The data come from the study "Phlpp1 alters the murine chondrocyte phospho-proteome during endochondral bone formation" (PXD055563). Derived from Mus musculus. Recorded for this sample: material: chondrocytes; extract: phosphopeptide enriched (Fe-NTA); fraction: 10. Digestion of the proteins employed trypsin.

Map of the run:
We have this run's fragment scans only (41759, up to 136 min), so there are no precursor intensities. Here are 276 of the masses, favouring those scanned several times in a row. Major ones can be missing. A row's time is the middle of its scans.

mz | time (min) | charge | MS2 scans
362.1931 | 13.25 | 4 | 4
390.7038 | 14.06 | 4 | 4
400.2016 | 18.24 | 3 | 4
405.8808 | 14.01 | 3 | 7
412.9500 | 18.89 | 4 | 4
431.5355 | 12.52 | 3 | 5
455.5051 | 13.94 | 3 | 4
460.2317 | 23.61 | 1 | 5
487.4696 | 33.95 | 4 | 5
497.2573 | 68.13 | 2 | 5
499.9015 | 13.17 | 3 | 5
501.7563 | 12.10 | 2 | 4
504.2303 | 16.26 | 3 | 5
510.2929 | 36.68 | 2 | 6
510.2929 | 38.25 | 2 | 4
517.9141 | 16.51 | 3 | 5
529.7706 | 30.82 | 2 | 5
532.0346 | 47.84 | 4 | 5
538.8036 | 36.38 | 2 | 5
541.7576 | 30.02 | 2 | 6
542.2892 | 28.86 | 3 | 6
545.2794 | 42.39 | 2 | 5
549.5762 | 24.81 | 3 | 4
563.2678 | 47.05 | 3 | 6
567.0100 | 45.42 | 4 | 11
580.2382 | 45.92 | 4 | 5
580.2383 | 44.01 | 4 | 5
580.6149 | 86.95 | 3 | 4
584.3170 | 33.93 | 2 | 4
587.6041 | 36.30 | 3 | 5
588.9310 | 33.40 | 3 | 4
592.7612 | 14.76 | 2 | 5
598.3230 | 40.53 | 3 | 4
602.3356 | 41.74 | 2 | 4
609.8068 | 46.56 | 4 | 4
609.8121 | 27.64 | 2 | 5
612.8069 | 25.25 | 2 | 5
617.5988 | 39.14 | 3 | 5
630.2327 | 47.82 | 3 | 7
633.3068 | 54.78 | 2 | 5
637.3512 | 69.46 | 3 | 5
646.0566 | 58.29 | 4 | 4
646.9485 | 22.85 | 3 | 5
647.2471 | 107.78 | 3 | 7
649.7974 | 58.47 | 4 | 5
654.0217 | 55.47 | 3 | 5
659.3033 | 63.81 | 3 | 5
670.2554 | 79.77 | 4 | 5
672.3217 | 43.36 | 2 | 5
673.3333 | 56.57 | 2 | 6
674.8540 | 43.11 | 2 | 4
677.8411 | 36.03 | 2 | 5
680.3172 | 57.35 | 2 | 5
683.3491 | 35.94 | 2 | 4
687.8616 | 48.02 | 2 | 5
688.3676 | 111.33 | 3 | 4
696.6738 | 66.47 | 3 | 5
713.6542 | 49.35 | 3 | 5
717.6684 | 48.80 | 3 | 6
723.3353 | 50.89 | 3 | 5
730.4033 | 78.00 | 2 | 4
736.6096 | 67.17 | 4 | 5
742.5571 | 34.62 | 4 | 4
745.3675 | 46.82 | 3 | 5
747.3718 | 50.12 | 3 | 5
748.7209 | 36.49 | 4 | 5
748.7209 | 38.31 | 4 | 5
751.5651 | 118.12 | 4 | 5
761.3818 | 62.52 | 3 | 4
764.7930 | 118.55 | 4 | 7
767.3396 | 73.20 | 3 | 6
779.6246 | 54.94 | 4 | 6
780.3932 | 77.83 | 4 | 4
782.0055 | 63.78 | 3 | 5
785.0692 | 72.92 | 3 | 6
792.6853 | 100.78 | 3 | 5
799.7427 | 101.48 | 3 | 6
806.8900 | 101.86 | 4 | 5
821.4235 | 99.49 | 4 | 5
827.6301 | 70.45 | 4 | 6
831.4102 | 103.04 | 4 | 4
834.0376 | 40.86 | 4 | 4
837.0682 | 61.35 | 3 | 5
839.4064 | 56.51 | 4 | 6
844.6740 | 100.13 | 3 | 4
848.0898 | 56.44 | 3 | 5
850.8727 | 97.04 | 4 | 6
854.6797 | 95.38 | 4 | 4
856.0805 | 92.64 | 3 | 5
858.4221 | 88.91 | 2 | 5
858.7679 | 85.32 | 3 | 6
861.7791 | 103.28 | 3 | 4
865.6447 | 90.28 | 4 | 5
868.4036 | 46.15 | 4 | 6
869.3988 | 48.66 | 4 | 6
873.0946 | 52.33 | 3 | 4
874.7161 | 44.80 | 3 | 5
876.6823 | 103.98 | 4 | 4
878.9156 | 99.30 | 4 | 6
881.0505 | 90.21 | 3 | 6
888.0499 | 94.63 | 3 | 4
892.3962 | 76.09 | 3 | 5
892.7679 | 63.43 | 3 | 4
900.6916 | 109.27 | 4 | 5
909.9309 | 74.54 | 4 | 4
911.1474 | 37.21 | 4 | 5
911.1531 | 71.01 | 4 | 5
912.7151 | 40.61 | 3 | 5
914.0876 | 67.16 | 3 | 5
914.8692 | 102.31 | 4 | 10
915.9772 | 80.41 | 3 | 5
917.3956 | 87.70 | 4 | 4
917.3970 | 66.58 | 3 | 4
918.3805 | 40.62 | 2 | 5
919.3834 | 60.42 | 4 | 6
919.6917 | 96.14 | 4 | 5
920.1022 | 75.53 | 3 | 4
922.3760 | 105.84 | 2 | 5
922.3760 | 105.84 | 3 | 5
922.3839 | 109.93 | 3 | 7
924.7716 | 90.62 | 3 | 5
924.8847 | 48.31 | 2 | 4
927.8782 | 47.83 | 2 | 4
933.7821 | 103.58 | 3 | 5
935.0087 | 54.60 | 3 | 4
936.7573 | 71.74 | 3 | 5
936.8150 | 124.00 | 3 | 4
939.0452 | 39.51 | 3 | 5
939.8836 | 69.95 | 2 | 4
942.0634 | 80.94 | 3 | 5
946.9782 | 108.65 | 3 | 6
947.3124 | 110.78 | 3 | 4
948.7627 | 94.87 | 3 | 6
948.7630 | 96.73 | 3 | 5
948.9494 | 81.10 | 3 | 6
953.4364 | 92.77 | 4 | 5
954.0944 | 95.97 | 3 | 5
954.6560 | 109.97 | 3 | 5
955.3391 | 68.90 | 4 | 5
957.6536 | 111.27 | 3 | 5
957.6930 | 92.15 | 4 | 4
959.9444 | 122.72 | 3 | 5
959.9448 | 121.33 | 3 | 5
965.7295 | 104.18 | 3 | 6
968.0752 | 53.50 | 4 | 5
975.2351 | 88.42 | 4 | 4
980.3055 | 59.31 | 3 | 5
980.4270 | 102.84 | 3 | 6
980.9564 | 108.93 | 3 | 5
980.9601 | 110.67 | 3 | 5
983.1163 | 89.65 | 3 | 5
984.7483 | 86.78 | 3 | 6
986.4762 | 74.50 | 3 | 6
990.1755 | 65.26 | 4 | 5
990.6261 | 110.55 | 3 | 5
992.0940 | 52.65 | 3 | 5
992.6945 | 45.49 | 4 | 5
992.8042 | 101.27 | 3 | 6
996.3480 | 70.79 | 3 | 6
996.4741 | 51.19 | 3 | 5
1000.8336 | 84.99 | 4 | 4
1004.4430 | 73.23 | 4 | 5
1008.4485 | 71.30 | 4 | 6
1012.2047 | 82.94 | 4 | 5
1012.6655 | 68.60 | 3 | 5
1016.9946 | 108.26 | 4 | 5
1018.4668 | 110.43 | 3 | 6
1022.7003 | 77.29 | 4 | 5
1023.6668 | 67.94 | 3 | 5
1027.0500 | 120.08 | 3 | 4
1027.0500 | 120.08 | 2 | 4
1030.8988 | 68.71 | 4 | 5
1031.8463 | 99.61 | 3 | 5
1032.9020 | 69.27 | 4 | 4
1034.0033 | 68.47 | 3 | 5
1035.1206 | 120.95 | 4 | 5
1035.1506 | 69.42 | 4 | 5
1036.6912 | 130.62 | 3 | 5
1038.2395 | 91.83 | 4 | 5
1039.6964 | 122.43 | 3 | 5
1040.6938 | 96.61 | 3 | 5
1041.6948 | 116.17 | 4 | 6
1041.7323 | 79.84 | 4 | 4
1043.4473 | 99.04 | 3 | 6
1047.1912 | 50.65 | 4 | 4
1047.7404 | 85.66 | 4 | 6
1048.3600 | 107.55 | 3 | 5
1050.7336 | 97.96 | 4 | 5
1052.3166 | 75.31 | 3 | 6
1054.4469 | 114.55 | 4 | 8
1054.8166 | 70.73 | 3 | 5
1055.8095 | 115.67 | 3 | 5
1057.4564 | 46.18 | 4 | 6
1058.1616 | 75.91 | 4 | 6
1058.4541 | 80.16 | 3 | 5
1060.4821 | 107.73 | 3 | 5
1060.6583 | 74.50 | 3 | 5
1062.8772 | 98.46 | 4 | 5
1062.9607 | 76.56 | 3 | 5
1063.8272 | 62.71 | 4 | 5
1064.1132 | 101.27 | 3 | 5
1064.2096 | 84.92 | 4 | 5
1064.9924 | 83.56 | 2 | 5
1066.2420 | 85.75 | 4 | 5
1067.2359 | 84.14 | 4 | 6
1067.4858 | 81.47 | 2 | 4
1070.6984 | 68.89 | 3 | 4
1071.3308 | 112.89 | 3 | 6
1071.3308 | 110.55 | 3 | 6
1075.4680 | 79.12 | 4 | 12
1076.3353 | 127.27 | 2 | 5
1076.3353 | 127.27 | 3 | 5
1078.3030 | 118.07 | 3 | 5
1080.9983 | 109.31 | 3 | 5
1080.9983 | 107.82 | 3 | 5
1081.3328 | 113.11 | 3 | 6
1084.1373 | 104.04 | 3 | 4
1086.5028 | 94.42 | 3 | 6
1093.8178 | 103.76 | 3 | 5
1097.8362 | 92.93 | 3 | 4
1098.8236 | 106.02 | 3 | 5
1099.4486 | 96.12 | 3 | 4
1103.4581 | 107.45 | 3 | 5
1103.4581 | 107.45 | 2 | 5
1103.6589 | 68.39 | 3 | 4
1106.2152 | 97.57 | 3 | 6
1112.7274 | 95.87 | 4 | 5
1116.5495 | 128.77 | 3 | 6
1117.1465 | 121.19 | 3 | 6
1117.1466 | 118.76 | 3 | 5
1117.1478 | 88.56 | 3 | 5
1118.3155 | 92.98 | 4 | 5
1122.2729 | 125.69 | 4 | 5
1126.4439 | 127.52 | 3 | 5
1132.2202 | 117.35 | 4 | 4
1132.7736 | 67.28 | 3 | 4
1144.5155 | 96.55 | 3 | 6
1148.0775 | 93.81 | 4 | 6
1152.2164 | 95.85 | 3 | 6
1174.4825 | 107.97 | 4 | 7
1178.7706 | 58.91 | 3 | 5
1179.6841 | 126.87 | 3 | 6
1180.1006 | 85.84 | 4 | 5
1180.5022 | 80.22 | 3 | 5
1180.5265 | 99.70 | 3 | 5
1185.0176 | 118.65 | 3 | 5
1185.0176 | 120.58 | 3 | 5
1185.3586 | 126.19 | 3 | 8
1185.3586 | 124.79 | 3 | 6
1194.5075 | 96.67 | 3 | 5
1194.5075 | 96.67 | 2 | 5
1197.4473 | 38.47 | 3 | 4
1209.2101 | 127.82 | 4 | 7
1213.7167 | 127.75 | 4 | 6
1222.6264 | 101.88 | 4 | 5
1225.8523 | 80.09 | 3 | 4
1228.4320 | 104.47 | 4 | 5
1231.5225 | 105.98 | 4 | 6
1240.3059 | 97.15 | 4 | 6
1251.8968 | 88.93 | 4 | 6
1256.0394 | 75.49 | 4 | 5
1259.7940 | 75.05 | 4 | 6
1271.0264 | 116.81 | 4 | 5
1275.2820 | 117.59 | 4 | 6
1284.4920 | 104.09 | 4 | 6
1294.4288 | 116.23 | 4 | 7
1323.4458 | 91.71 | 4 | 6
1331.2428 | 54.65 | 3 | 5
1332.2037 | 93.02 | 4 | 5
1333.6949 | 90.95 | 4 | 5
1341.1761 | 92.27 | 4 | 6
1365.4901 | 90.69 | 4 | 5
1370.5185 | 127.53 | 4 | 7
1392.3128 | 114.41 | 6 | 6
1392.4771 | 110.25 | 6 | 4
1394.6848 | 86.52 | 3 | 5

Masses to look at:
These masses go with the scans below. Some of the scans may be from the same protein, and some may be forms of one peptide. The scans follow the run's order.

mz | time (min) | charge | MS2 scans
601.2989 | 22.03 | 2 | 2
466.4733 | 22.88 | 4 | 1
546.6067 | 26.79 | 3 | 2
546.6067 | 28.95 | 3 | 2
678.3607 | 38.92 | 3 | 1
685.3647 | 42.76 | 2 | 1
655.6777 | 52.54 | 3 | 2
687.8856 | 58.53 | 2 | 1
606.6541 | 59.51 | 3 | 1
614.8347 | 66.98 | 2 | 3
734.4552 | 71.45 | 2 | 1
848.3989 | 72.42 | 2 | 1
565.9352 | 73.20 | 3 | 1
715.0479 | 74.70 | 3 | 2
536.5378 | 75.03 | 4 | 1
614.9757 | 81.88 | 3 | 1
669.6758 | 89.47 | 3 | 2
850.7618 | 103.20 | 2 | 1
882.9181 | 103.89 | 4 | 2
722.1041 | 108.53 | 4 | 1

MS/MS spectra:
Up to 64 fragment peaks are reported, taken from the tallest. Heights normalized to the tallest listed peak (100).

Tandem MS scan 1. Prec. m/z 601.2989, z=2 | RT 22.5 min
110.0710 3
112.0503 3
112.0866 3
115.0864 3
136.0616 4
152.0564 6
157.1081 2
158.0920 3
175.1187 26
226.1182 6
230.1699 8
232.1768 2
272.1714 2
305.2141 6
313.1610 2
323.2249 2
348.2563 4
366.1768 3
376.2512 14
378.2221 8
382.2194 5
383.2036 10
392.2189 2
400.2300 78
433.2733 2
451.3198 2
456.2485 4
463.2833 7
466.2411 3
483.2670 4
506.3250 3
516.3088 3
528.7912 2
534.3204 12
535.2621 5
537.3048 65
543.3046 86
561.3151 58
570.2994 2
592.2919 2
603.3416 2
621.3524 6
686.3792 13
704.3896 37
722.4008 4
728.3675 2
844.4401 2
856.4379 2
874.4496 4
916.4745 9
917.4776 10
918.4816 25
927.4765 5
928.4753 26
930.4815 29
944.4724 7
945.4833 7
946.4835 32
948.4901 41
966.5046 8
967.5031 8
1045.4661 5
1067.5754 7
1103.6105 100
Annotated peaks: y_3 = 400.23; b_5-H3PO4 = 704.39; y_1 = 175.12; b_1 = 376.25; b_3 = 534.32; y_3-NH3 = 383.20; b_2 = 463.28; b_4 = 621.35; tag ion = 305.21; y_3-H2O = 382.22; y_4-H3PO4 = 483.27; a_1 = 348.26; a_3 = 506.33; immonium R-NH3 = 112.09; y_1-NH3 = 158.09; b_3-H2O = 516.31; b_4-H2O = 603.34; y_1-H2O = 157.11; p-H2O²⁺ = 592.29; y_5-H3PO4 = 570.30; y_7-H3PO4 = 728.37
ID: [TMTpro]-ASAST[Phospho]PQR
P(correct): 99%
Protein: Tyrosine-protein kinase transmembrane receptor ROR2 (Ror2, Q9Z138)

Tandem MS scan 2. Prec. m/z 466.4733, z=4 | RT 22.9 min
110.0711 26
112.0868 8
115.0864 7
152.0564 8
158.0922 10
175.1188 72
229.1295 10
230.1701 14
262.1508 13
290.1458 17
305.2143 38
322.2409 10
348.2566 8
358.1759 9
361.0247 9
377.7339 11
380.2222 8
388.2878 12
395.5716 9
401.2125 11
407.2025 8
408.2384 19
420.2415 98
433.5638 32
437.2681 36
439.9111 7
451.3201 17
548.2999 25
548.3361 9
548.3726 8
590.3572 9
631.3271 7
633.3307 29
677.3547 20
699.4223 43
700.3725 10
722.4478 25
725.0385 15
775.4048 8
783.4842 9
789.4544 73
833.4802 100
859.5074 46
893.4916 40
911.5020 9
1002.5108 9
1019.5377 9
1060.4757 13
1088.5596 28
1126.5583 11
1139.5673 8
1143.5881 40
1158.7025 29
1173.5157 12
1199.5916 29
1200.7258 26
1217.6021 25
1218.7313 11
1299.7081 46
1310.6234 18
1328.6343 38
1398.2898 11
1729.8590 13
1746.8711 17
Annotated peaks: b_1 = 420.24; y_1 = 175.12; y_4 = 859.51; tag ion = 305.21; y_6-H3PO4 = 1088.56; immonium H = 110.07; b_2 = 548.30; y_3 = 722.45; y_7-H3PO4 = 1217.60; y_2 = 290.15; y_1-NH3 = 158.09; y_5-NH3 = 1002.51; y_5 = 1019.54; immonium R-NH3 = 112.09
ID: [TMTpro]-DQES[Phospho]C[Carbamidomethyl]HK[TMTpro]DR
P(correct): 99%
Protein: Nuclear speckle splicing regulatory protein 1 (Nsrp1, Q5NCR9)

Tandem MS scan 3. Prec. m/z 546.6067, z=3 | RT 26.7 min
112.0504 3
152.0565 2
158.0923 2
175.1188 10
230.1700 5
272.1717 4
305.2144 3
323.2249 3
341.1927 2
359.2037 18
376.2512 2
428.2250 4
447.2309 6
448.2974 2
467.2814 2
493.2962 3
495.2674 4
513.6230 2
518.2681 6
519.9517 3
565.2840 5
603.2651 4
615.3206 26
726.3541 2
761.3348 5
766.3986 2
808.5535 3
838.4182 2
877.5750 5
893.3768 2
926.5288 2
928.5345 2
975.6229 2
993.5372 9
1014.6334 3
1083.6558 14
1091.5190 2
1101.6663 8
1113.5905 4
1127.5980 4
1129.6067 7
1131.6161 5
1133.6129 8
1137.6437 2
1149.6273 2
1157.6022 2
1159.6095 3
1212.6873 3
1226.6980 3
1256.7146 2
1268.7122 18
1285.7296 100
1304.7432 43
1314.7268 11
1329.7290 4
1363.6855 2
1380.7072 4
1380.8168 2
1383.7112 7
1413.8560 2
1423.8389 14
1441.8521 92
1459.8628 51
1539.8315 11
Annotated peaks: y_3 = 359.20; y_1 = 175.12; b_3-H3PO4 = 877.58; y_5-H3PO4 = 565.28; y_4-H3PO4 = 428.23; tag ion = 305.21; b_4-H3PO4 = 1014.63; b_2 = 808.55; y_3-H2O = 341.19; b_1 = 376.25; y_1-NH3 = 158.09
ID: [TMTpro]-AK[TMTpro]S[Phospho]HS[Phospho]PSR
P(correct): 90%
Protein: Serine/arginine-rich splicing factor 4 (Srsf4, Q8VE97)

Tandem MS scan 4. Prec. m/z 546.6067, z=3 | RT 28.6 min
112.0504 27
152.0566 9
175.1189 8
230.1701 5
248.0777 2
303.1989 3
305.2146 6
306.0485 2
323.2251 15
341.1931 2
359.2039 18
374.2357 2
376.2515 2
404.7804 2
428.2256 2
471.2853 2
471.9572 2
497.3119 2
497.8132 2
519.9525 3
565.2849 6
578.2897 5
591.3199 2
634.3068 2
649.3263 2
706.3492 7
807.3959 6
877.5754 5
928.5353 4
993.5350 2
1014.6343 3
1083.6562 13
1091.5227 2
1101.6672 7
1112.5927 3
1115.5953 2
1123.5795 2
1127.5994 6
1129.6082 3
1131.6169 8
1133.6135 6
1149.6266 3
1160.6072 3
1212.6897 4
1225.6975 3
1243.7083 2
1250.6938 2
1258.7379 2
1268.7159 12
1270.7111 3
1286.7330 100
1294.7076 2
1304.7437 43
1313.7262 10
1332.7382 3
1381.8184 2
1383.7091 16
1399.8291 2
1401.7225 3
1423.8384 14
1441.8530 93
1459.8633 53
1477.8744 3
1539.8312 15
Same precursor as scan 3, but 2 min later. Shared peaks include scan 3's b_1, y_1 and y_3.
Annotated peaks: y_3 = 359.20; y_1 = 175.12; tag ion = 305.21; y_5-H3PO4 = 565.28; b_3-H3PO4 = 877.58; b_4-H3PO4 = 1014.63; y_4-H3PO4 = 428.23; b_2²⁺ = 404.78; y_3-H2O = 341.19; b_1 = 376.25; b_5-H3PO4²⁺ = 591.32
ID: [TMTpro]-AK[TMTpro]S[Phospho]HS[Phospho]PSR
P(correct): 90%
Protein: Serine/arginine-rich splicing factor 4 (Srsf4, Q8VE97)

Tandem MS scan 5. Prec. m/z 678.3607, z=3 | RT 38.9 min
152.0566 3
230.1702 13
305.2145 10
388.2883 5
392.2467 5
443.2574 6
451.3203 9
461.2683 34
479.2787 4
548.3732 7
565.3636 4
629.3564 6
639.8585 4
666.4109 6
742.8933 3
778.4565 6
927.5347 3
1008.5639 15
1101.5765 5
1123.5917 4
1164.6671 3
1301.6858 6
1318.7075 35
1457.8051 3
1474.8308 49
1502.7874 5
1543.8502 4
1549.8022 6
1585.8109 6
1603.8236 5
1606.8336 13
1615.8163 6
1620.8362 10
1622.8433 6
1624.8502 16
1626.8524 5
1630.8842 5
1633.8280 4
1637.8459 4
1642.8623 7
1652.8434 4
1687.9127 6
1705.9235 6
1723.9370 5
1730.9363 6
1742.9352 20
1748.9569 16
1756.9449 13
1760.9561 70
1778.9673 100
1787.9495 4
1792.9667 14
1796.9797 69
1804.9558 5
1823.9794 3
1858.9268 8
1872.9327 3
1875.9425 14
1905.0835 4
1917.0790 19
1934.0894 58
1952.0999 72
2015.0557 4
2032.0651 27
Annotated peaks: y_11 = 1474.83; b_2-H3PO4 = 461.27; y_7 = 1008.56; tag ion = 305.21; y_1 = 451.32; y_3 = 666.41; b_1 = 392.25; y_9²⁺ = 639.86; y_12-H3PO4 = 1543.85; y_2 = 565.36; b_12-H3PO4²⁺ = 742.89; b_6-H3PO4 = 927.53; y_8 = 1164.67; y_11-NH3 = 1457.81
ID: [TMTpro]-SS[Phospho]PVNRPSSATNK[TMTpro]
P(correct): 99%
Protein: E1A-binding protein p400 (Ep400, Q8CHI8)

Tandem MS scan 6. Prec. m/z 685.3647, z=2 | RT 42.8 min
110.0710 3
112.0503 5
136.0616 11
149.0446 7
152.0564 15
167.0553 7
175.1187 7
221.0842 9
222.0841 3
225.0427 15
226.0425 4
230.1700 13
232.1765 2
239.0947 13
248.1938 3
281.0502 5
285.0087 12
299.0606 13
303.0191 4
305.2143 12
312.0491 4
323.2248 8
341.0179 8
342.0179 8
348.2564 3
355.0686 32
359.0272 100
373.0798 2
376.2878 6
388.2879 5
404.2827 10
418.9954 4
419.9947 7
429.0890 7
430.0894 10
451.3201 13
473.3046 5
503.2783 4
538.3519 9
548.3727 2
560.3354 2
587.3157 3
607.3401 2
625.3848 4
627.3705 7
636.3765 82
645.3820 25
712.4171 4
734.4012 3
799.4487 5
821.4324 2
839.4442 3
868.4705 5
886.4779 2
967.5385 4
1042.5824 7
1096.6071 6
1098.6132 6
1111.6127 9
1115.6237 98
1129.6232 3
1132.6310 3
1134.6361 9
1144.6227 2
Annotated peaks: p-H3PO4²⁺ = 636.38; y_1 = 451.32; tag ion = 305.21; b_1 = 404.28; y_2 = 538.35; a_1 = 376.29; b_2-H3PO4 = 473.30; y_6-H3PO4 = 868.47; y_5 = 799.45; y_4 = 712.42; y_3 = 625.38; b_5-H3PO4 = 734.40; b_3-H3PO4 = 560.34; b_6-H3PO4 = 821.43
ID: [TMTpro]-VS[Phospho]SSSSK[TMTpro]
P(correct): 98%
Protein: a variant or close relative of Serine/arginine-rich splicing factor 4 (Srsf4, Q8VE97)

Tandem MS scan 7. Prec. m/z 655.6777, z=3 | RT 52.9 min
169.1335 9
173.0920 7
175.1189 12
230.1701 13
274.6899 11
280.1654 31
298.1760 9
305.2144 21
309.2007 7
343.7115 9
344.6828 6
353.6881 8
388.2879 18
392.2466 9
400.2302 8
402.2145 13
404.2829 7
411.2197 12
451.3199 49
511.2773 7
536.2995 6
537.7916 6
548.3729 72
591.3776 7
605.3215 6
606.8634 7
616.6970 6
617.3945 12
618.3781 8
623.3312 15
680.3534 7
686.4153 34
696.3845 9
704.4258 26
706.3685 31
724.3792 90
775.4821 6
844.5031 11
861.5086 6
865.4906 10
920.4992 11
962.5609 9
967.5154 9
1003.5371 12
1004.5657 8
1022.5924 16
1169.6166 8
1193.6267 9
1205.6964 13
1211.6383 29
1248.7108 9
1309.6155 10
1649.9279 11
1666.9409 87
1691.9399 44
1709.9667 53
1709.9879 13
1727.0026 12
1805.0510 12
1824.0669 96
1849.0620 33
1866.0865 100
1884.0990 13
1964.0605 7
Annotated peaks: b_5 = 724.38; y_2 = 548.37; y_1 = 451.32; b_5-H2O = 706.37; internal-TPV-H2O = 280.17; y_4-H3PO4 = 704.43; tag ion = 305.21; b_4 = 623.33; y_3-H3PO4 = 617.39; b_8-H2O = 1003.54; b_7 = 920.50; y_2²⁺ = 274.69; b_1 = 392.25; a_5 = 696.38; internal-TPV = 298.18; y_3-H3PO4²⁺ = 309.20; b_3 = 536.30; b_4-H2O = 605.32
ID: [TMTpro]-SSGSTPVTAASS[Phospho]PK[TMTpro]
P(correct): 95%
Protein: Proliferation marker protein Ki-67 (Mki67, E9PVX6)

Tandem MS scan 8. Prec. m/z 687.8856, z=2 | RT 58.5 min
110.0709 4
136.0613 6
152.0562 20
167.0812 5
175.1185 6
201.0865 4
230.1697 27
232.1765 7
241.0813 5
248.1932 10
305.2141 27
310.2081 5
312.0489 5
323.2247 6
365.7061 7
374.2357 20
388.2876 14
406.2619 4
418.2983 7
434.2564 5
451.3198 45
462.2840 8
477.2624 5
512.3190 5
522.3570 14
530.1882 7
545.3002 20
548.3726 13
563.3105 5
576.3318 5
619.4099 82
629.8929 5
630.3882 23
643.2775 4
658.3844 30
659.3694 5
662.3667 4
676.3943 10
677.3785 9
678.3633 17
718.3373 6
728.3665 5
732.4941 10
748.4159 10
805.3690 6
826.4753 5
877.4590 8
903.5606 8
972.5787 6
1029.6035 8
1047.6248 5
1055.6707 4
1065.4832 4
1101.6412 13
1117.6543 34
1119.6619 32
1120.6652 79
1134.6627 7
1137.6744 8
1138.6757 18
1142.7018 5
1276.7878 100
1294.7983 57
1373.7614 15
Annotated peaks: y_3 = 619.41; y_1 = 451.32; b_4-H3PO4 = 658.38; tag ion = 305.21; b_3-H3PO4 = 545.30; y_2 = 522.36; y_4 = 732.49; y_6 = 903.56; b_6-H3PO4 = 826.48; b_3 = 643.28
ID: [TMTpro]-S[Phospho]GNLPAK[TMTpro]
P(correct): 99%
Protein: Proliferation marker protein Ki-67 (Mki67, E9PVX6)

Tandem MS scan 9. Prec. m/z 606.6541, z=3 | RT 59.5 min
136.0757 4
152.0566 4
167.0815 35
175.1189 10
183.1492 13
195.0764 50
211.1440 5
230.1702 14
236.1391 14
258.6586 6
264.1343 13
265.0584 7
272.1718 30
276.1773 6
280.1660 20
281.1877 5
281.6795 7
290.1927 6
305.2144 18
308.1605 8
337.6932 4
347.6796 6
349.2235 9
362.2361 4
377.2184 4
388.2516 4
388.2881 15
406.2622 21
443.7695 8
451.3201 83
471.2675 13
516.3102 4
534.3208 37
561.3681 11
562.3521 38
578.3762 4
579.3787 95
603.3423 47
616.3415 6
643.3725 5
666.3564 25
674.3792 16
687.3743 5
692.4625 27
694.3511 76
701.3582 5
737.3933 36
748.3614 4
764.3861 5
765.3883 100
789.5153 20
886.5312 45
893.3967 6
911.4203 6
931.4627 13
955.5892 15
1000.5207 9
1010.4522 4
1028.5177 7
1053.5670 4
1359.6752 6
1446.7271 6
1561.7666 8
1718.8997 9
Annotated peaks: b_4 = 765.39; y_2 = 579.38; y_1 = 451.32; b_3 = 694.35; y_2-NH3 = 562.35; b_2 = 534.32; a_4 = 737.39; y_3 = 692.46; a_3 = 666.36; b_1 = 406.26; y_4 = 789.52; tag ion = 305.21; y_6-H3PO4 = 955.59; b_6-H3PO4 = 931.46; internal-PI-CO = 183.15; y_2-H2O = 561.37; internal-PS[Phospho] = 265.06; b_7-H3PO4 = 1028.52; y_2-NH3²⁺ = 281.68; y_2²⁺ = 290.19; internal-PI = 211.14; b_4-NH3 = 748.36; b_2-H2O = 516.31; y_6 = 1053.57
ID: [TMTpro]-TQC[Carbamidomethyl]APS[Phospho]PIQK[TMTpro]
P(correct): 99%
Protein: TATA box-binding protein-associated factor RNA polymerase I subunit D (Taf1d, Q9D4V4)

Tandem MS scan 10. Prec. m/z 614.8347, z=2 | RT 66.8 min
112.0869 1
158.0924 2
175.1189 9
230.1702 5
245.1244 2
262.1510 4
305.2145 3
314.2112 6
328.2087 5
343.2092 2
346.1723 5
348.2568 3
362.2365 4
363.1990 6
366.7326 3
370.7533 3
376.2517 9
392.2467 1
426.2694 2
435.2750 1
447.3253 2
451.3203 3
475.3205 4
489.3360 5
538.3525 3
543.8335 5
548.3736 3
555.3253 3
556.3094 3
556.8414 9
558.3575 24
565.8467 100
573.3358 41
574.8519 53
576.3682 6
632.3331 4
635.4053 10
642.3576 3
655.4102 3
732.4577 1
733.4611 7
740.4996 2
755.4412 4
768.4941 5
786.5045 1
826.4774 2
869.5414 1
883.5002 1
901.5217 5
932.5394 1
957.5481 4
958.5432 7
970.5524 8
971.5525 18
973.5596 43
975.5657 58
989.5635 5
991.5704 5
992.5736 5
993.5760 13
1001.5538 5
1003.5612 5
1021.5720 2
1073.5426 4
Annotated peaks: p-H3PO4²⁺ = 565.85; y_5 = 573.34; b_3-H3PO4 = 558.36; b_1 = 376.25; y_1 = 175.12; y_3 = 363.20; b_5-H3PO4 = 768.49; b_2 = 489.34; y_3-NH3 = 346.17; y_7-H3PO4 = 755.44; y_2 = 262.15; tag ion = 305.21; a_1 = 348.26; y_5-NH3 = 556.31; y_6-H3PO4 = 642.36; y_5-H2O = 555.33; b_4-H3PO4 = 655.41; y_1-NH3 = 158.09; y_2-NH3 = 245.12; b_6-H3PO4 = 869.54; immonium R-NH3 = 112.09
ID: [TMTpro]-ALS[Phospho]PITSR
P(correct): 99%
Protein: E1A-binding protein p400 (Ep400, Q8CHI8)

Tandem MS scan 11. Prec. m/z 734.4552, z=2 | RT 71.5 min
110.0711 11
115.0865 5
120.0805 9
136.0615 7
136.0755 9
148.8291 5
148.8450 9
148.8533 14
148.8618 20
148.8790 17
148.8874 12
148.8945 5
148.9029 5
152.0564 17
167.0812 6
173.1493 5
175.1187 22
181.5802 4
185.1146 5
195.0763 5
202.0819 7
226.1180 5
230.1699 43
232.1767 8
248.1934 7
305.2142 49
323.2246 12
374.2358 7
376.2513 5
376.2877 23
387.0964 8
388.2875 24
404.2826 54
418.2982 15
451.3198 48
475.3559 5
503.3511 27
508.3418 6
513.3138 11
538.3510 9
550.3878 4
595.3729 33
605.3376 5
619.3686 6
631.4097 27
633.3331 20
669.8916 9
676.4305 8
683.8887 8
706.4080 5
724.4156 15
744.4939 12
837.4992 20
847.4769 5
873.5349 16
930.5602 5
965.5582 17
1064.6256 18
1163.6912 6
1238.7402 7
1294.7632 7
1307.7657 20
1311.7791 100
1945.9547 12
Annotated peaks: b_1 = 404.28; tag ion = 305.21; y_1 = 451.32; y_3 = 595.37; b_2 = 503.35; b_3 = 631.41; a_1 = 376.29; y_5 = 837.50; y_7 = 1064.63; y_6 = 965.56; b_5 = 873.53; y_4 = 724.42; b_4 = 744.49; y_2 = 538.35; a_2 = 475.36; y_4-H2O = 706.41; b_6 = 930.56
ID: [TMTpro]-VVQLEGSK[TMTpro]
P(correct): 99%
Protein: 6-phosphogluconate dehydrogenase, decarboxylating (Pgd, Q9DCD0)

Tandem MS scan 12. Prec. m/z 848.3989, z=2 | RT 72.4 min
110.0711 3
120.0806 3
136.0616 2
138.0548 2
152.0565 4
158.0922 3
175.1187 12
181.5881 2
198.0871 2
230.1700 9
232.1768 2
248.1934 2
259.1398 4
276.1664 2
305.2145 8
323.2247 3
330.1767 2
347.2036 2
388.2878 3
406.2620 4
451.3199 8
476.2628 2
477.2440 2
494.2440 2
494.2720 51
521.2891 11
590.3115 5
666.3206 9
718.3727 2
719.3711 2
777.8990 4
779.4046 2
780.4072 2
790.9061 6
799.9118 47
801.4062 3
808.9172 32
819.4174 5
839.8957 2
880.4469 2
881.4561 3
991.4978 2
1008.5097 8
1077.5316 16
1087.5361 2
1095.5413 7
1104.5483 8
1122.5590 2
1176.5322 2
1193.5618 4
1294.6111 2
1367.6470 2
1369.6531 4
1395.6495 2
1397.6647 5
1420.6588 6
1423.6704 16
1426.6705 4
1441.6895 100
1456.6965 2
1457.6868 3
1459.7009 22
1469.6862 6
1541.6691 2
Annotated peaks: y_4 = 494.27; y_10-H3PO4 = 1077.53; y_1 = 175.12; b_2 = 521.29; y_6 = 666.32; tag ion = 305.21; b_8-H3PO4 = 1104.55; y_9 = 1008.51; b_5-H3PO4 = 819.42; b_3-H3PO4 = 590.31; y_2-NH3 = 259.14; b_1 = 406.26; immonium F = 120.08; y_1-NH3 = 158.09; y_7 iso1 = 780.41; y_7 = 779.40; y_2 = 276.17; y_4-NH3 = 477.24; y_8 = 880.45; b_4-H3PO4 = 718.37; y_3 = 347.20; y_4-H2O = 476.26; y_3-NH3 = 330.18
ID: [TMTpro]-TDS[Phospho]QTIGDFATR
P(correct): 99%
Protein: Growth factor receptor bound protein 2-associated protein 1 (Gab1, A0A1B0GS41)

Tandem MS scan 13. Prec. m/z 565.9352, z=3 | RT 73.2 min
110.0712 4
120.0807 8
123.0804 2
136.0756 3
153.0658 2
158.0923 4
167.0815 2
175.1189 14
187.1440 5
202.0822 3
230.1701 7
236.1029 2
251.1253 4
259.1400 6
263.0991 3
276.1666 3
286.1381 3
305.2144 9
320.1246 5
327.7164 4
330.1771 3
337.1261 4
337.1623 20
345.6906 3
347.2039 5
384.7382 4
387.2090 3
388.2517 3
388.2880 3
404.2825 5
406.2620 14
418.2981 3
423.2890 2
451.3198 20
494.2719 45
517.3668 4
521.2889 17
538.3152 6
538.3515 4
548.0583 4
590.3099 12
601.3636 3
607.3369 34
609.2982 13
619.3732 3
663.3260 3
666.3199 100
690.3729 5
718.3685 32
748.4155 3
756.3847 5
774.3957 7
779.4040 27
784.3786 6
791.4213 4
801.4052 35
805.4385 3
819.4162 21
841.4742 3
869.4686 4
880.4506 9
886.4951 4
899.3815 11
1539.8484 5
Same neutral mass as scan 12, in a different charge state. The peaks in common include scan 12's b_2, y_1, y_2, y_3, y_4, y_6, y_7 and y_8.
Annotated peaks: y_6 = 666.32; y_4 = 494.27; b_4-H3PO4 = 718.37; y_7 = 779.40; b_5-H3PO4 = 819.42; b_2 = 521.29; b_1 = 406.26; y_1 = 175.12; y_5 = 609.30; b_3-H3PO4 = 590.31; b_5-H2O = 899.38; y_8 = 880.45; tag ion = 305.21; immonium F = 120.08; y_2-NH3 = 259.14; y_3 = 347.20; internal-GDF = 320.12; y_1-NH3 = 158.09; y_2 = 276.17; internal-IGD = 286.14; y_3-NH3 = 330.18
ID: [TMTpro]-TDS[Phospho]QTIGDFATR
P(correct): 99%
Protein: Growth factor receptor bound protein 2-associated protein 1 (Gab1, A0A1B0GS41)

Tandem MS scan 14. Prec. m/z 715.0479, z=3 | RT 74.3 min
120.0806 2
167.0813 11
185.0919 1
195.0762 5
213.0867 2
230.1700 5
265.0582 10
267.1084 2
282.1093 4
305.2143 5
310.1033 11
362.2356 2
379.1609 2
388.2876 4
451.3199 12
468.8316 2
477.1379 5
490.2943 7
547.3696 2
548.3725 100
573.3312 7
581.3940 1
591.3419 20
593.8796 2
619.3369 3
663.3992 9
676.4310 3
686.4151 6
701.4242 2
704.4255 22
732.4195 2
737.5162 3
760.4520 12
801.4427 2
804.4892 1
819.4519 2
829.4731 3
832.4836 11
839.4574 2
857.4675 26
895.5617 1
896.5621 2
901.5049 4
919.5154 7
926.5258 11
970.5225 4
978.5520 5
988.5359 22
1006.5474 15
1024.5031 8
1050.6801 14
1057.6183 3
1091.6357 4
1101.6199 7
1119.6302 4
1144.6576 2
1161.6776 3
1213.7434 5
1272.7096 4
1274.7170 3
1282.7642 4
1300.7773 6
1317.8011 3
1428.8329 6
Annotated peaks: y_2 = 548.37; b_4 = 704.43; b_7-H2O = 988.54; b_3 = 591.34; b_7 = 1006.55; y_1 = 451.32; y_4 = 760.45; b_5 = 832.48; y_6-H3PO4 = 926.53; internal-PS[Phospho] = 265.06; y_3 = 663.40; y_6 = 1024.50; b_8-H2O = 1101.62; b_3-H2O = 573.33; b_6 = 919.52; b_2 = 490.29; b_4-H2O = 686.42; tag ion = 305.21; internal-PS[Phospho]PD = 477.14; a_7 = 978.55; b_6-H2O = 901.50; b_8 = 1119.63; a_8 = 1091.64; y_5-H3PO4 = 829.47; a_4 = 676.43; internal-PD = 213.09; b_1 = 362.24; internal-PD-CO = 185.09; a_5 = 804.49
ID: [TMTpro]-GQTLQSSIPS[Phospho]PDPK[TMTpro]
P(correct): 99%
Protein: Glutamine and serine-rich protein 1 (Qser1, A0A338P6K9)

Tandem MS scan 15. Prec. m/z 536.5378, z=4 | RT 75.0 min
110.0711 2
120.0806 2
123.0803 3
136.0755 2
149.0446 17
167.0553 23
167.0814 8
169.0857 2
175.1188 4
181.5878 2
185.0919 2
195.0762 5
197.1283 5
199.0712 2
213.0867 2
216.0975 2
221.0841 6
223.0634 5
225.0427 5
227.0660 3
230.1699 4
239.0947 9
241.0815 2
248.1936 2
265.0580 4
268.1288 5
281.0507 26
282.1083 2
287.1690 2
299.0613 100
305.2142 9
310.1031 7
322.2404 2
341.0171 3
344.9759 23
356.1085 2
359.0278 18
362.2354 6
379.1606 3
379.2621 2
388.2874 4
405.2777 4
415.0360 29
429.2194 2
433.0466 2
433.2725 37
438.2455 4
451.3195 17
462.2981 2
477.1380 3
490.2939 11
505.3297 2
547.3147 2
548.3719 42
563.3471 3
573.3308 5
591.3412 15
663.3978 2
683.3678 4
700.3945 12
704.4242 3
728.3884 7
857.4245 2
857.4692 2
The same neutral mass as scan 14, at another charge. Shared peaks include that scan's b_1, b_2, b_3, b_4, y_1, y_2 and y_3.
Annotated peaks: y_2 = 548.37; y_1 = 451.32; b_3 = 591.34; b_2 = 490.29; tag ion = 305.21; b_1 = 362.24; b_3-H2O = 573.33; a_3 = 563.35; b_4 = 704.42; y_3 = 663.40; a_2 = 462.30
ID: [TMTpro]-GQTLQSSIPS[Phospho]PDPK[TMTpro]
P(correct): 55%
Other candidates: [TMTpro]-GQTLQSS[Phospho]IPSPDPK[TMTpro], 25%; [TMTpro]-GQTLQS[Phospho]SIPSPDPK[TMTpro], 20%
Protein: Glutamine and serine-rich protein 1 (Qser1, A0A338P6K9)

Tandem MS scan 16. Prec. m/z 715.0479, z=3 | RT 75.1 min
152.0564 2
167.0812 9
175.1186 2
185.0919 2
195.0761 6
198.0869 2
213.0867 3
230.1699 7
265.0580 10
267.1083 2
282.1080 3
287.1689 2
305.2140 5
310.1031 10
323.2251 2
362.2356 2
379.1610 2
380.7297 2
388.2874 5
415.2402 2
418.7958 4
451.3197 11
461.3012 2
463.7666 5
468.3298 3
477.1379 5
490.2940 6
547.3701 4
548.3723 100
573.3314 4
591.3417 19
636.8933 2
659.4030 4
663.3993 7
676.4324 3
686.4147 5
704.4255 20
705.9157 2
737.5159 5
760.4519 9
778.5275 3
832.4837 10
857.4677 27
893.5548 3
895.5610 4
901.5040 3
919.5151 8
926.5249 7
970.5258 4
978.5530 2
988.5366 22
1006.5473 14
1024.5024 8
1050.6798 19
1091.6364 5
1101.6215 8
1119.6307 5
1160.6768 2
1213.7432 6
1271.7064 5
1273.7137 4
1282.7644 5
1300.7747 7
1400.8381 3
The same precursor as scan 14. Recurring here: that scan's b_6, b_7, b_8, y_1, y_2, y_3, y_4 and y_6.
Annotated peaks: y_2 = 548.37; b_7-H2O = 988.54; b_4 = 704.43; b_3 = 591.34; b_7 = 1006.55; y_1 = 451.32; b_5 = 832.48; internal-PS[Phospho] = 265.06; y_4 = 760.45; y_6 = 1024.50; b_8-H2O = 1101.62; b_6 = 919.52; y_3 = 663.40; y_6-H3PO4 = 926.52; b_2 = 490.29; y_6-H3PO4²⁺ = 463.77; internal-PS[Phospho]PD = 477.14; a_8 = 1091.64; tag ion = 305.21; b_4-H2O = 686.41; b_8 = 1119.63; b_3-H2O = 573.33; a_4 = 676.43; internal-PD = 213.09; b_6-H2O = 901.50; a_7 = 978.55; b_1 = 362.24; y_4²⁺ = 380.73; y_5-H3PO4²⁺ = 415.24; internal-PD-CO = 185.09
ID: [TMTpro]-GQTLQSSIPS[Phospho]PDPK[TMTpro]
P(correct): 99%
Protein: Glutamine and serine-rich protein 1 (Qser1, A0A338P6K9)

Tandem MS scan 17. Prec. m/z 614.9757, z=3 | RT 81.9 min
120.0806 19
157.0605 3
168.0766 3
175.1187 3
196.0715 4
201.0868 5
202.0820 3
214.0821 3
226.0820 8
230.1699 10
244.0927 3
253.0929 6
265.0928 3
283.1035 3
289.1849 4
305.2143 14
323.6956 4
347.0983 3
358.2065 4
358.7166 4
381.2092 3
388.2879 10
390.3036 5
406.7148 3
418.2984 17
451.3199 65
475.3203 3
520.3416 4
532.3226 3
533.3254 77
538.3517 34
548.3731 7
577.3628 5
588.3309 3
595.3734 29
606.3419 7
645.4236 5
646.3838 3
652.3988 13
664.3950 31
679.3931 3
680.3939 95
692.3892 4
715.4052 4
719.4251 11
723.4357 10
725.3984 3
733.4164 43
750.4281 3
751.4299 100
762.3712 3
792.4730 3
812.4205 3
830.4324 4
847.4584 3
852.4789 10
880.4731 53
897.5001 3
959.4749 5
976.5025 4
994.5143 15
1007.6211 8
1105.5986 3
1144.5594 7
Annotated peaks: b_4 = 751.43; b_3 = 680.39; b_2 = 533.33; y_1 = 451.32; b_5 = 880.47; b_4-H2O = 733.42; y_2 = 538.35; y_4-H3PO4 = 664.40; y_3 = 595.37; immonium F = 120.08; b_1 = 418.30; b_6 = 994.51; tag ion = 305.21; a_3 = 652.40; a_5 = 852.48; a_4 = 723.44; internal-EN-H2O = 226.08; internal-AE = 201.09; a_1 = 390.30; y_3-H2O = 577.36; y_3-H2O²⁺ = 289.18; y_2-H2O = 520.34; b_6-H2O = 976.50; internal-EN = 244.09; internal-NS = 202.08; y_4 = 762.37
ID: [TMTpro]-LDFAENSS[Phospho]GSK[TMTpro]
P(correct): 98%
Protein: Proliferation marker protein Ki-67 (Mki67, E9PVX6)

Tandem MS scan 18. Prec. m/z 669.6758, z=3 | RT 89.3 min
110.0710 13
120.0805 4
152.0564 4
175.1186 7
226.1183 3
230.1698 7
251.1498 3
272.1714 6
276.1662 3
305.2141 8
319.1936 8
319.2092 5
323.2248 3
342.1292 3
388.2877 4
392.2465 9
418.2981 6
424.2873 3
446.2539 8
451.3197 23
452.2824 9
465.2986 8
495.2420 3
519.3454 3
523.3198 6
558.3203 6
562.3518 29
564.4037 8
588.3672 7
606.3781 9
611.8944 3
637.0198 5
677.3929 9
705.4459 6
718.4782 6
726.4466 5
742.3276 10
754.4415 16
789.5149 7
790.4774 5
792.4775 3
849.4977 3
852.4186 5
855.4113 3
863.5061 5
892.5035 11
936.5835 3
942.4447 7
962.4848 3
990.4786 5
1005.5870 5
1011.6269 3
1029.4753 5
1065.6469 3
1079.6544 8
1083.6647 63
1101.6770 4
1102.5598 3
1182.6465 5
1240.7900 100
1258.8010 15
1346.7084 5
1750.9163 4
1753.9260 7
Annotated peaks: y_5 = 742.33; b_3 = 606.38; tag ion = 305.21; y_7 = 942.44; b_3-H2O = 588.37; y_1 = 175.12; y_2 = 272.17; b_4 = 705.45; b_1 = 418.30; p-H3PO4³⁺ = 637.02; y_8 = 1029.48; b_5 = 792.48; b_2 = 519.35; y_6 = 855.41; b_6 = 849.50
ID: [TMTpro]-LTSVSGESSLY[Phospho]NLPR
P(correct): 90%
Protein: Growth factor receptor bound protein 2-associated protein 1 (Gab1, A0A1B0GS41)

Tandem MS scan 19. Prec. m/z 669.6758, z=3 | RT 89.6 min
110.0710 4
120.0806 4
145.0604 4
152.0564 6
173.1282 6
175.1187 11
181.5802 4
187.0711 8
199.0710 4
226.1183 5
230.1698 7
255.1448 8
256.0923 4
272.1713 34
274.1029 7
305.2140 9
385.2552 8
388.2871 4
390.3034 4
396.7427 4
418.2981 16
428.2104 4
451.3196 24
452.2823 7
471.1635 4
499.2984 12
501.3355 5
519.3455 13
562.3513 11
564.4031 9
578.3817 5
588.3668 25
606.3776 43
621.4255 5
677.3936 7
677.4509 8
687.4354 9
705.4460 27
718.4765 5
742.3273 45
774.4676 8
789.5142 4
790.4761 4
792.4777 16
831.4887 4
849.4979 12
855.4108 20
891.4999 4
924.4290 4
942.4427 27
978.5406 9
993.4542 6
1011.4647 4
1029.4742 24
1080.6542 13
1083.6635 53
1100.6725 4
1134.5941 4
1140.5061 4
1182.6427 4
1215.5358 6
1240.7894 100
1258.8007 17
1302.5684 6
The same precursor as scan 18 and at about the same time. Shared peaks include that scan's b_5, b_6, y_1, y_2, y_5, y_6, y_7 and y_8.
Annotated peaks: y_5 = 742.33; b_3 = 606.38; y_2 = 272.17; y_7 = 942.44; b_4 = 705.45; b_3-H2O = 588.37; y_8 = 1029.47; y_6 = 855.41; b_1 = 418.30; b_5 = 792.48; b_2 = 519.35; b_6 = 849.50; y_4 = 499.30; y_1 = 175.12; tag ion = 305.21; b_4-H2O = 687.44; b_7 = 978.54; b_5-H2O = 774.47; internal-GE = 187.07; a_4 = 677.45; y_2-NH3 = 255.14; y_3 = 385.26; internal-SGE = 274.10; y_11 = 1302.57; y_10 = 1215.54; a_3 = 578.38; b_2-H2O = 501.34; b_6-H2O = 831.49; y_7-H2O = 924.43; a_1 = 390.30; b_9-H2O = 1134.59; internal-SG = 145.06; y_8-H2O = 1011.46; internal-LY[Phospho]N = 471.16; y_9-H2O = 1140.51; internal-SGE-H2O = 256.09; y_6²⁺ = 428.21
ID: [TMTpro]-LTSVSGESSLY[Phospho]NLPR
P(correct): 99%
Protein: Growth factor receptor bound protein 2-associated protein 1 (Gab1, A0A1B0GS41)

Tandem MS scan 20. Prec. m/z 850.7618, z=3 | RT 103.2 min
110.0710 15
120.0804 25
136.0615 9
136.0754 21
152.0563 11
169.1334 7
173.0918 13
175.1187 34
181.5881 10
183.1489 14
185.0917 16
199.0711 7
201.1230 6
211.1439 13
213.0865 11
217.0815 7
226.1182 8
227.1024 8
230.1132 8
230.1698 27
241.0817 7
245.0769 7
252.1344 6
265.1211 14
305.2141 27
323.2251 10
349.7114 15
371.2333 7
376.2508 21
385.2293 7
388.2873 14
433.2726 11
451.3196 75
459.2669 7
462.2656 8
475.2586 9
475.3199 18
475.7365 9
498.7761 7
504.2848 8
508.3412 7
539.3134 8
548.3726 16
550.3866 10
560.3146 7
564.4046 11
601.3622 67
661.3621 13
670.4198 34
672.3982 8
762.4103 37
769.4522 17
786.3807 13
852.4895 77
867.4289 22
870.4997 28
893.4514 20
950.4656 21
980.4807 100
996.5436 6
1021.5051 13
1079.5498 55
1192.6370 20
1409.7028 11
Annotated peaks: y_9 = 980.48; b_4-H3PO4 = 601.36; y_10 = 1079.55; y_7 = 762.41; y_1 = 175.12; b_7-H3PO4 = 870.50; tag ion = 305.21; b_6 = 867.43; b_1 = 376.25; b_7-H2O = 950.47; y_11 = 1192.64; y_8 = 893.45; b_2 = 475.32; b_6-H3PO4 = 769.45; internal-AT = 173.09; y_6 = 661.36; b_8-H2O = 1021.51; internal-TQ = 230.11; y_5 = 560.31; internal-TD = 217.08; internal-TD-H2O = 199.07; y_4 = 459.27
ID: [TMTpro]-AVGS[Phospho]PATATTDLVSMTTTQGVR with an M+2 precursor
P(correct): 99%
Protein: E1A-binding protein p400 (Ep400, Q8CHI8)

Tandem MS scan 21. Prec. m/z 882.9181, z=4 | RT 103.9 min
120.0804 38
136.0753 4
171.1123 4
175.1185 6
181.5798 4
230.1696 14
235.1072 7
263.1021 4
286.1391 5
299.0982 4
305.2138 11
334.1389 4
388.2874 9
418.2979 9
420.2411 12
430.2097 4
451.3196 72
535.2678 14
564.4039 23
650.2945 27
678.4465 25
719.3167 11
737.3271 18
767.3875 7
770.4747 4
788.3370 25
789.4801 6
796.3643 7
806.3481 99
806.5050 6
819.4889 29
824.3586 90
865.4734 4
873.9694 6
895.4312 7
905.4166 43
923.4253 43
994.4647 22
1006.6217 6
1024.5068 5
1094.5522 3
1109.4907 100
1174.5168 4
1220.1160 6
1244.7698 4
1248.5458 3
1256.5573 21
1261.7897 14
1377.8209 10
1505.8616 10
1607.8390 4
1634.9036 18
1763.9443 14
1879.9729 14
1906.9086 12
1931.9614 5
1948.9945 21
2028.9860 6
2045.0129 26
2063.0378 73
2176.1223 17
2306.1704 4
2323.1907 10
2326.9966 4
Annotated peaks: b_8 = 1109.49; b_5-H2O = 806.35; b_5 = 824.36; y_1 = 451.32; b_6 = 923.43; b_6-H2O = 905.42; immonium F = 120.08; b_3 = 650.29; y_3 = 678.45; y_2 = 564.40; b_7 = 994.46; b_9 = 1256.56; b_4 = 737.33; y_11 = 1634.90; b_2 = 535.27; y_12 = 1763.94; y_8 = 1261.79; b_1 = 420.24; b_4-H2O = 719.32; tag ion = 305.21; y_10 = 1505.86; a_5 = 796.36; internal-DF-CO = 235.11; a_6 = 895.43; y_4-NH3 = 789.48; y_4 = 806.51; y_6 = 1006.62; y_12-NH3²⁺ = 873.97; internal-VAD = 286.14; internal-VA = 171.11; y_8-NH3 = 1244.77; internal-ADF = 334.14; internal-DF = 263.10
ID: [TMTpro]-DDDSSVADFLNS[Phospho]DEEEDRVSLQNLK[TMTpro]
P(correct): 99%
Protein: Zinc finger HIT domain-containing protein 3 (Znhit3, Q9CQK1)

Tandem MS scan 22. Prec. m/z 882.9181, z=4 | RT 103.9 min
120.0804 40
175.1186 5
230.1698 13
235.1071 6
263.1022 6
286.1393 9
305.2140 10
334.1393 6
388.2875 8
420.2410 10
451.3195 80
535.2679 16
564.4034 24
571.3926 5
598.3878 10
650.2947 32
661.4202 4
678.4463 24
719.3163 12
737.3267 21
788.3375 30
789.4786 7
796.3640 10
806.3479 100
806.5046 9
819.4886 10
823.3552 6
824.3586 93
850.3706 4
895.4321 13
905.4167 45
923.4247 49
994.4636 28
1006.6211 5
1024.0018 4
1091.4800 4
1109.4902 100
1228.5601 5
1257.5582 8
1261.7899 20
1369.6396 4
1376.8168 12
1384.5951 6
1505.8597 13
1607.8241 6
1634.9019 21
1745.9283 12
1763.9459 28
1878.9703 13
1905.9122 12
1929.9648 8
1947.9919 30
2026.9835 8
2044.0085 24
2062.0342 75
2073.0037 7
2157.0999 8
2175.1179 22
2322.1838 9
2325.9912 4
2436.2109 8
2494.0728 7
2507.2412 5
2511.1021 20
The same precursor as scan 21 and at about the same time. Shared peaks include scan 21's y_2, y_3, y_4, y_6, y_8, y_10, y_11 and y_12.
Annotated peaks: b_8 = 1109.49; b_5-H2O = 806.35; b_5 = 824.36; y_1 = 451.32; y_15-H3PO4 = 2062.03; b_6 = 923.42; b_6-H2O = 905.42; immonium F = 120.08; b_3 = 650.29; y_14-H3PO4 = 1947.99; y_12 = 1763.95; b_7 = 994.46; y_3 = 678.45; y_2 = 564.40; y_16-H3PO4 = 2175.12; b_4 = 737.33; y_11 = 1634.90; y_8 = 1261.79; b_2 = 535.27; a_6 = 895.43; y_13 = 1878.97; y_10 = 1505.86; b_4-H2O = 719.32; y_12-H2O = 1745.93; y_9 = 1376.82; b_1 = 420.24; tag ion = 305.21; a_5 = 796.36; internal-VAD = 286.14; y_4 = 806.50; y_17-H3PO4 = 2322.18; y_4-NH3 = 789.48; internal-DF-CO = 235.11; internal-DF = 263.10; internal-ADF = 334.14; y_6 = 1006.62; b_18-H3PO4 = 2325.99; b_10 = 1369.64; b_8-H2O = 1091.48; y_3-NH3 = 661.42
ID: [TMTpro]-DDDSSVADFLNS[Phospho]DEEEDRVSLQNLK[TMTpro]
P(correct): 99%
Protein: Zinc finger HIT domain-containing protein 3 (Znhit3, Q9CQK1)

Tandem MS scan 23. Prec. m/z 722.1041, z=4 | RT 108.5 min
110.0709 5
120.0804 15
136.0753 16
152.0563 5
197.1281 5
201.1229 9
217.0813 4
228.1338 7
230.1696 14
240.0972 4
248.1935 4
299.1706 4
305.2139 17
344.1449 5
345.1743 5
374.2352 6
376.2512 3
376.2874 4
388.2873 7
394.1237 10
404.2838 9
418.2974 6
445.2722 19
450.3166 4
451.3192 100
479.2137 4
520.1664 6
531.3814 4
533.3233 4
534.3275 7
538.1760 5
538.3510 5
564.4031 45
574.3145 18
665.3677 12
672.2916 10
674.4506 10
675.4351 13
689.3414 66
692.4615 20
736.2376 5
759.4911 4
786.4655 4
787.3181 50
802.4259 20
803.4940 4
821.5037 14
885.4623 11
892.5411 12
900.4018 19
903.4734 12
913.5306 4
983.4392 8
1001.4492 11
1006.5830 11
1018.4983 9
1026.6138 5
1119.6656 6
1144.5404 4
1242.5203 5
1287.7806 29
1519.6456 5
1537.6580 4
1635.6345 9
Annotated peaks: y_1 = 451.32; b_4-H3PO4 = 689.34; b_4 = 787.32; y_2 = 564.40; b_5-H3PO4 = 802.43; y_3 = 692.46; b_5 = 900.40; b_2-H3PO4 = 445.27; b_3-H3PO4 = 574.31; tag ion = 305.21; immonium Y = 136.08; y_4 = 821.50; y_3-NH3 = 675.44; b_6-H3PO4 = 903.47; y_5 = 892.54; y_13²⁺ = 885.46; y_6 = 1006.58; b_6 = 1001.45; internal-YDD = 394.12; b_3 = 672.29; y_3-H2O = 674.45; b_7-H3PO4 = 1018.50; b_12-H2O = 1635.63; b_6-H2O = 983.44; internal-LN = 228.13; y_7 = 1119.67; b_9-H2O = 1242.52; internal-DDI = 344.14; y_4-H2O = 803.49; internal-LNA = 299.17; internal-TD = 217.08
ID: [TMTpro]-S[Phospho]AEDLTDGSYDDILNAEQLK[TMTpro]
P(correct): 99%
Protein: Armadillo repeat-containing protein 10 (Armc10, Q9D0L7)

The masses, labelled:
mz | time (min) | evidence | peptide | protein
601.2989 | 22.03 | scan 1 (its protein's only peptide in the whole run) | [TMTpro]-ASAST[Phospho]PQR | Ror2 (rests on one peptide)
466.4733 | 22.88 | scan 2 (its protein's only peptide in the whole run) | [TMTpro]-DQES[Phospho]C[Carbamidomethyl]HK[TMTpro]DR | Nsrp1 (rests on one peptide)
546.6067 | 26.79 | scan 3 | [TMTpro]-AK[TMTpro]S[Phospho]HS[Phospho]PSR | Srsf4
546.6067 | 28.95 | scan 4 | [TMTpro]-AK[TMTpro]S[Phospho]HS[Phospho]PSR | Srsf4
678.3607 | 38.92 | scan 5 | [TMTpro]-SS[Phospho]PVNRPSSATNK[TMTpro] | Ep400
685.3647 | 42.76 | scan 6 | [TMTpro]-VS[Phospho]SSSSK[TMTpro] | a variant or close relative of Srsf4
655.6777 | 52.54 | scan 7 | [TMTpro]-SSGSTPVTAASS[Phospho]PK[TMTpro] | Mki67
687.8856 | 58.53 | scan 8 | [TMTpro]-S[Phospho]GNLPAK[TMTpro] | Mki67
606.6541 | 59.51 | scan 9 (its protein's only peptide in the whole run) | [TMTpro]-TQC[Carbamidomethyl]APS[Phospho]PIQK[TMTpro] | Taf1d (rests on one peptide)
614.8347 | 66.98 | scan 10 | [TMTpro]-ALS[Phospho]PITSR | Ep400
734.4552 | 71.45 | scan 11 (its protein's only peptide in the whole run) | [TMTpro]-VVQLEGSK[TMTpro] | Pgd (rests on one peptide)
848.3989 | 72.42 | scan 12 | [TMTpro]-TDS[Phospho]QTIGDFATR | Gab1
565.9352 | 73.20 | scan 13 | [TMTpro]-TDS[Phospho]QTIGDFATR | Gab1
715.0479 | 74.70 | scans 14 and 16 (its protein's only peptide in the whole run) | [TMTpro]-GQTLQSSIPS[Phospho]PDPK[TMTpro] | Qser1 (rests on one peptide)
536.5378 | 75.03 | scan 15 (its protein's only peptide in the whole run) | [TMTpro]-GQTLQSSIPS[Phospho]PDPK[TMTpro] (site uncertain) | Qser1 (rests on one peptide)
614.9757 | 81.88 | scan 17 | [TMTpro]-LDFAENSS[Phospho]GSK[TMTpro] | Mki67
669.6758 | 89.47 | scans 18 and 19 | [TMTpro]-LTSVSGESSLY[Phospho]NLPR | Gab1
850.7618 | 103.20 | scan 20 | [TMTpro]-AVGS[Phospho]PATATTDLVSMTTTQGVR with an M+2 precursor | Ep400
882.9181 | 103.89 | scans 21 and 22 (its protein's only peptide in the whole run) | [TMTpro]-DDDSSVADFLNS[Phospho]DEEEDRVSLQNLK[TMTpro] | Znhit3 (rests on one peptide)
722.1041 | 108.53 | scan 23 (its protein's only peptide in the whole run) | [TMTpro]-S[Phospho]AEDLTDGSYDDILNAEQLK[TMTpro] | Armc10 (rests on one peptide)

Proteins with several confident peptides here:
- Scans 3, 4 and 6: 2 peptides of Serine/arginine-rich splicing factor 4 (Srsf4, Q8VE97) or of its close relatives.
- Scans 5, 10 and 20: 3 peptides of E1A-binding protein p400 (Ep400, Q8CHI8). These scans cover residues 720-740 and 2611-2632 of its 3072 residues.
- Scans 7, 8 and 17: 3 peptides of Proliferation marker protein Ki-67 (Mki67, E9PVX6). These scans cover residues 276-289, 561-567 and 2248-2258 of its 3177 residues.
- Scans 12, 13, 18 and 19: 2 peptides of Growth factor receptor bound protein 2-associated protein 1 (Gab1, A0A1B0GS41). These scans cover residues 249-263 and 546-557 of its 725 residues.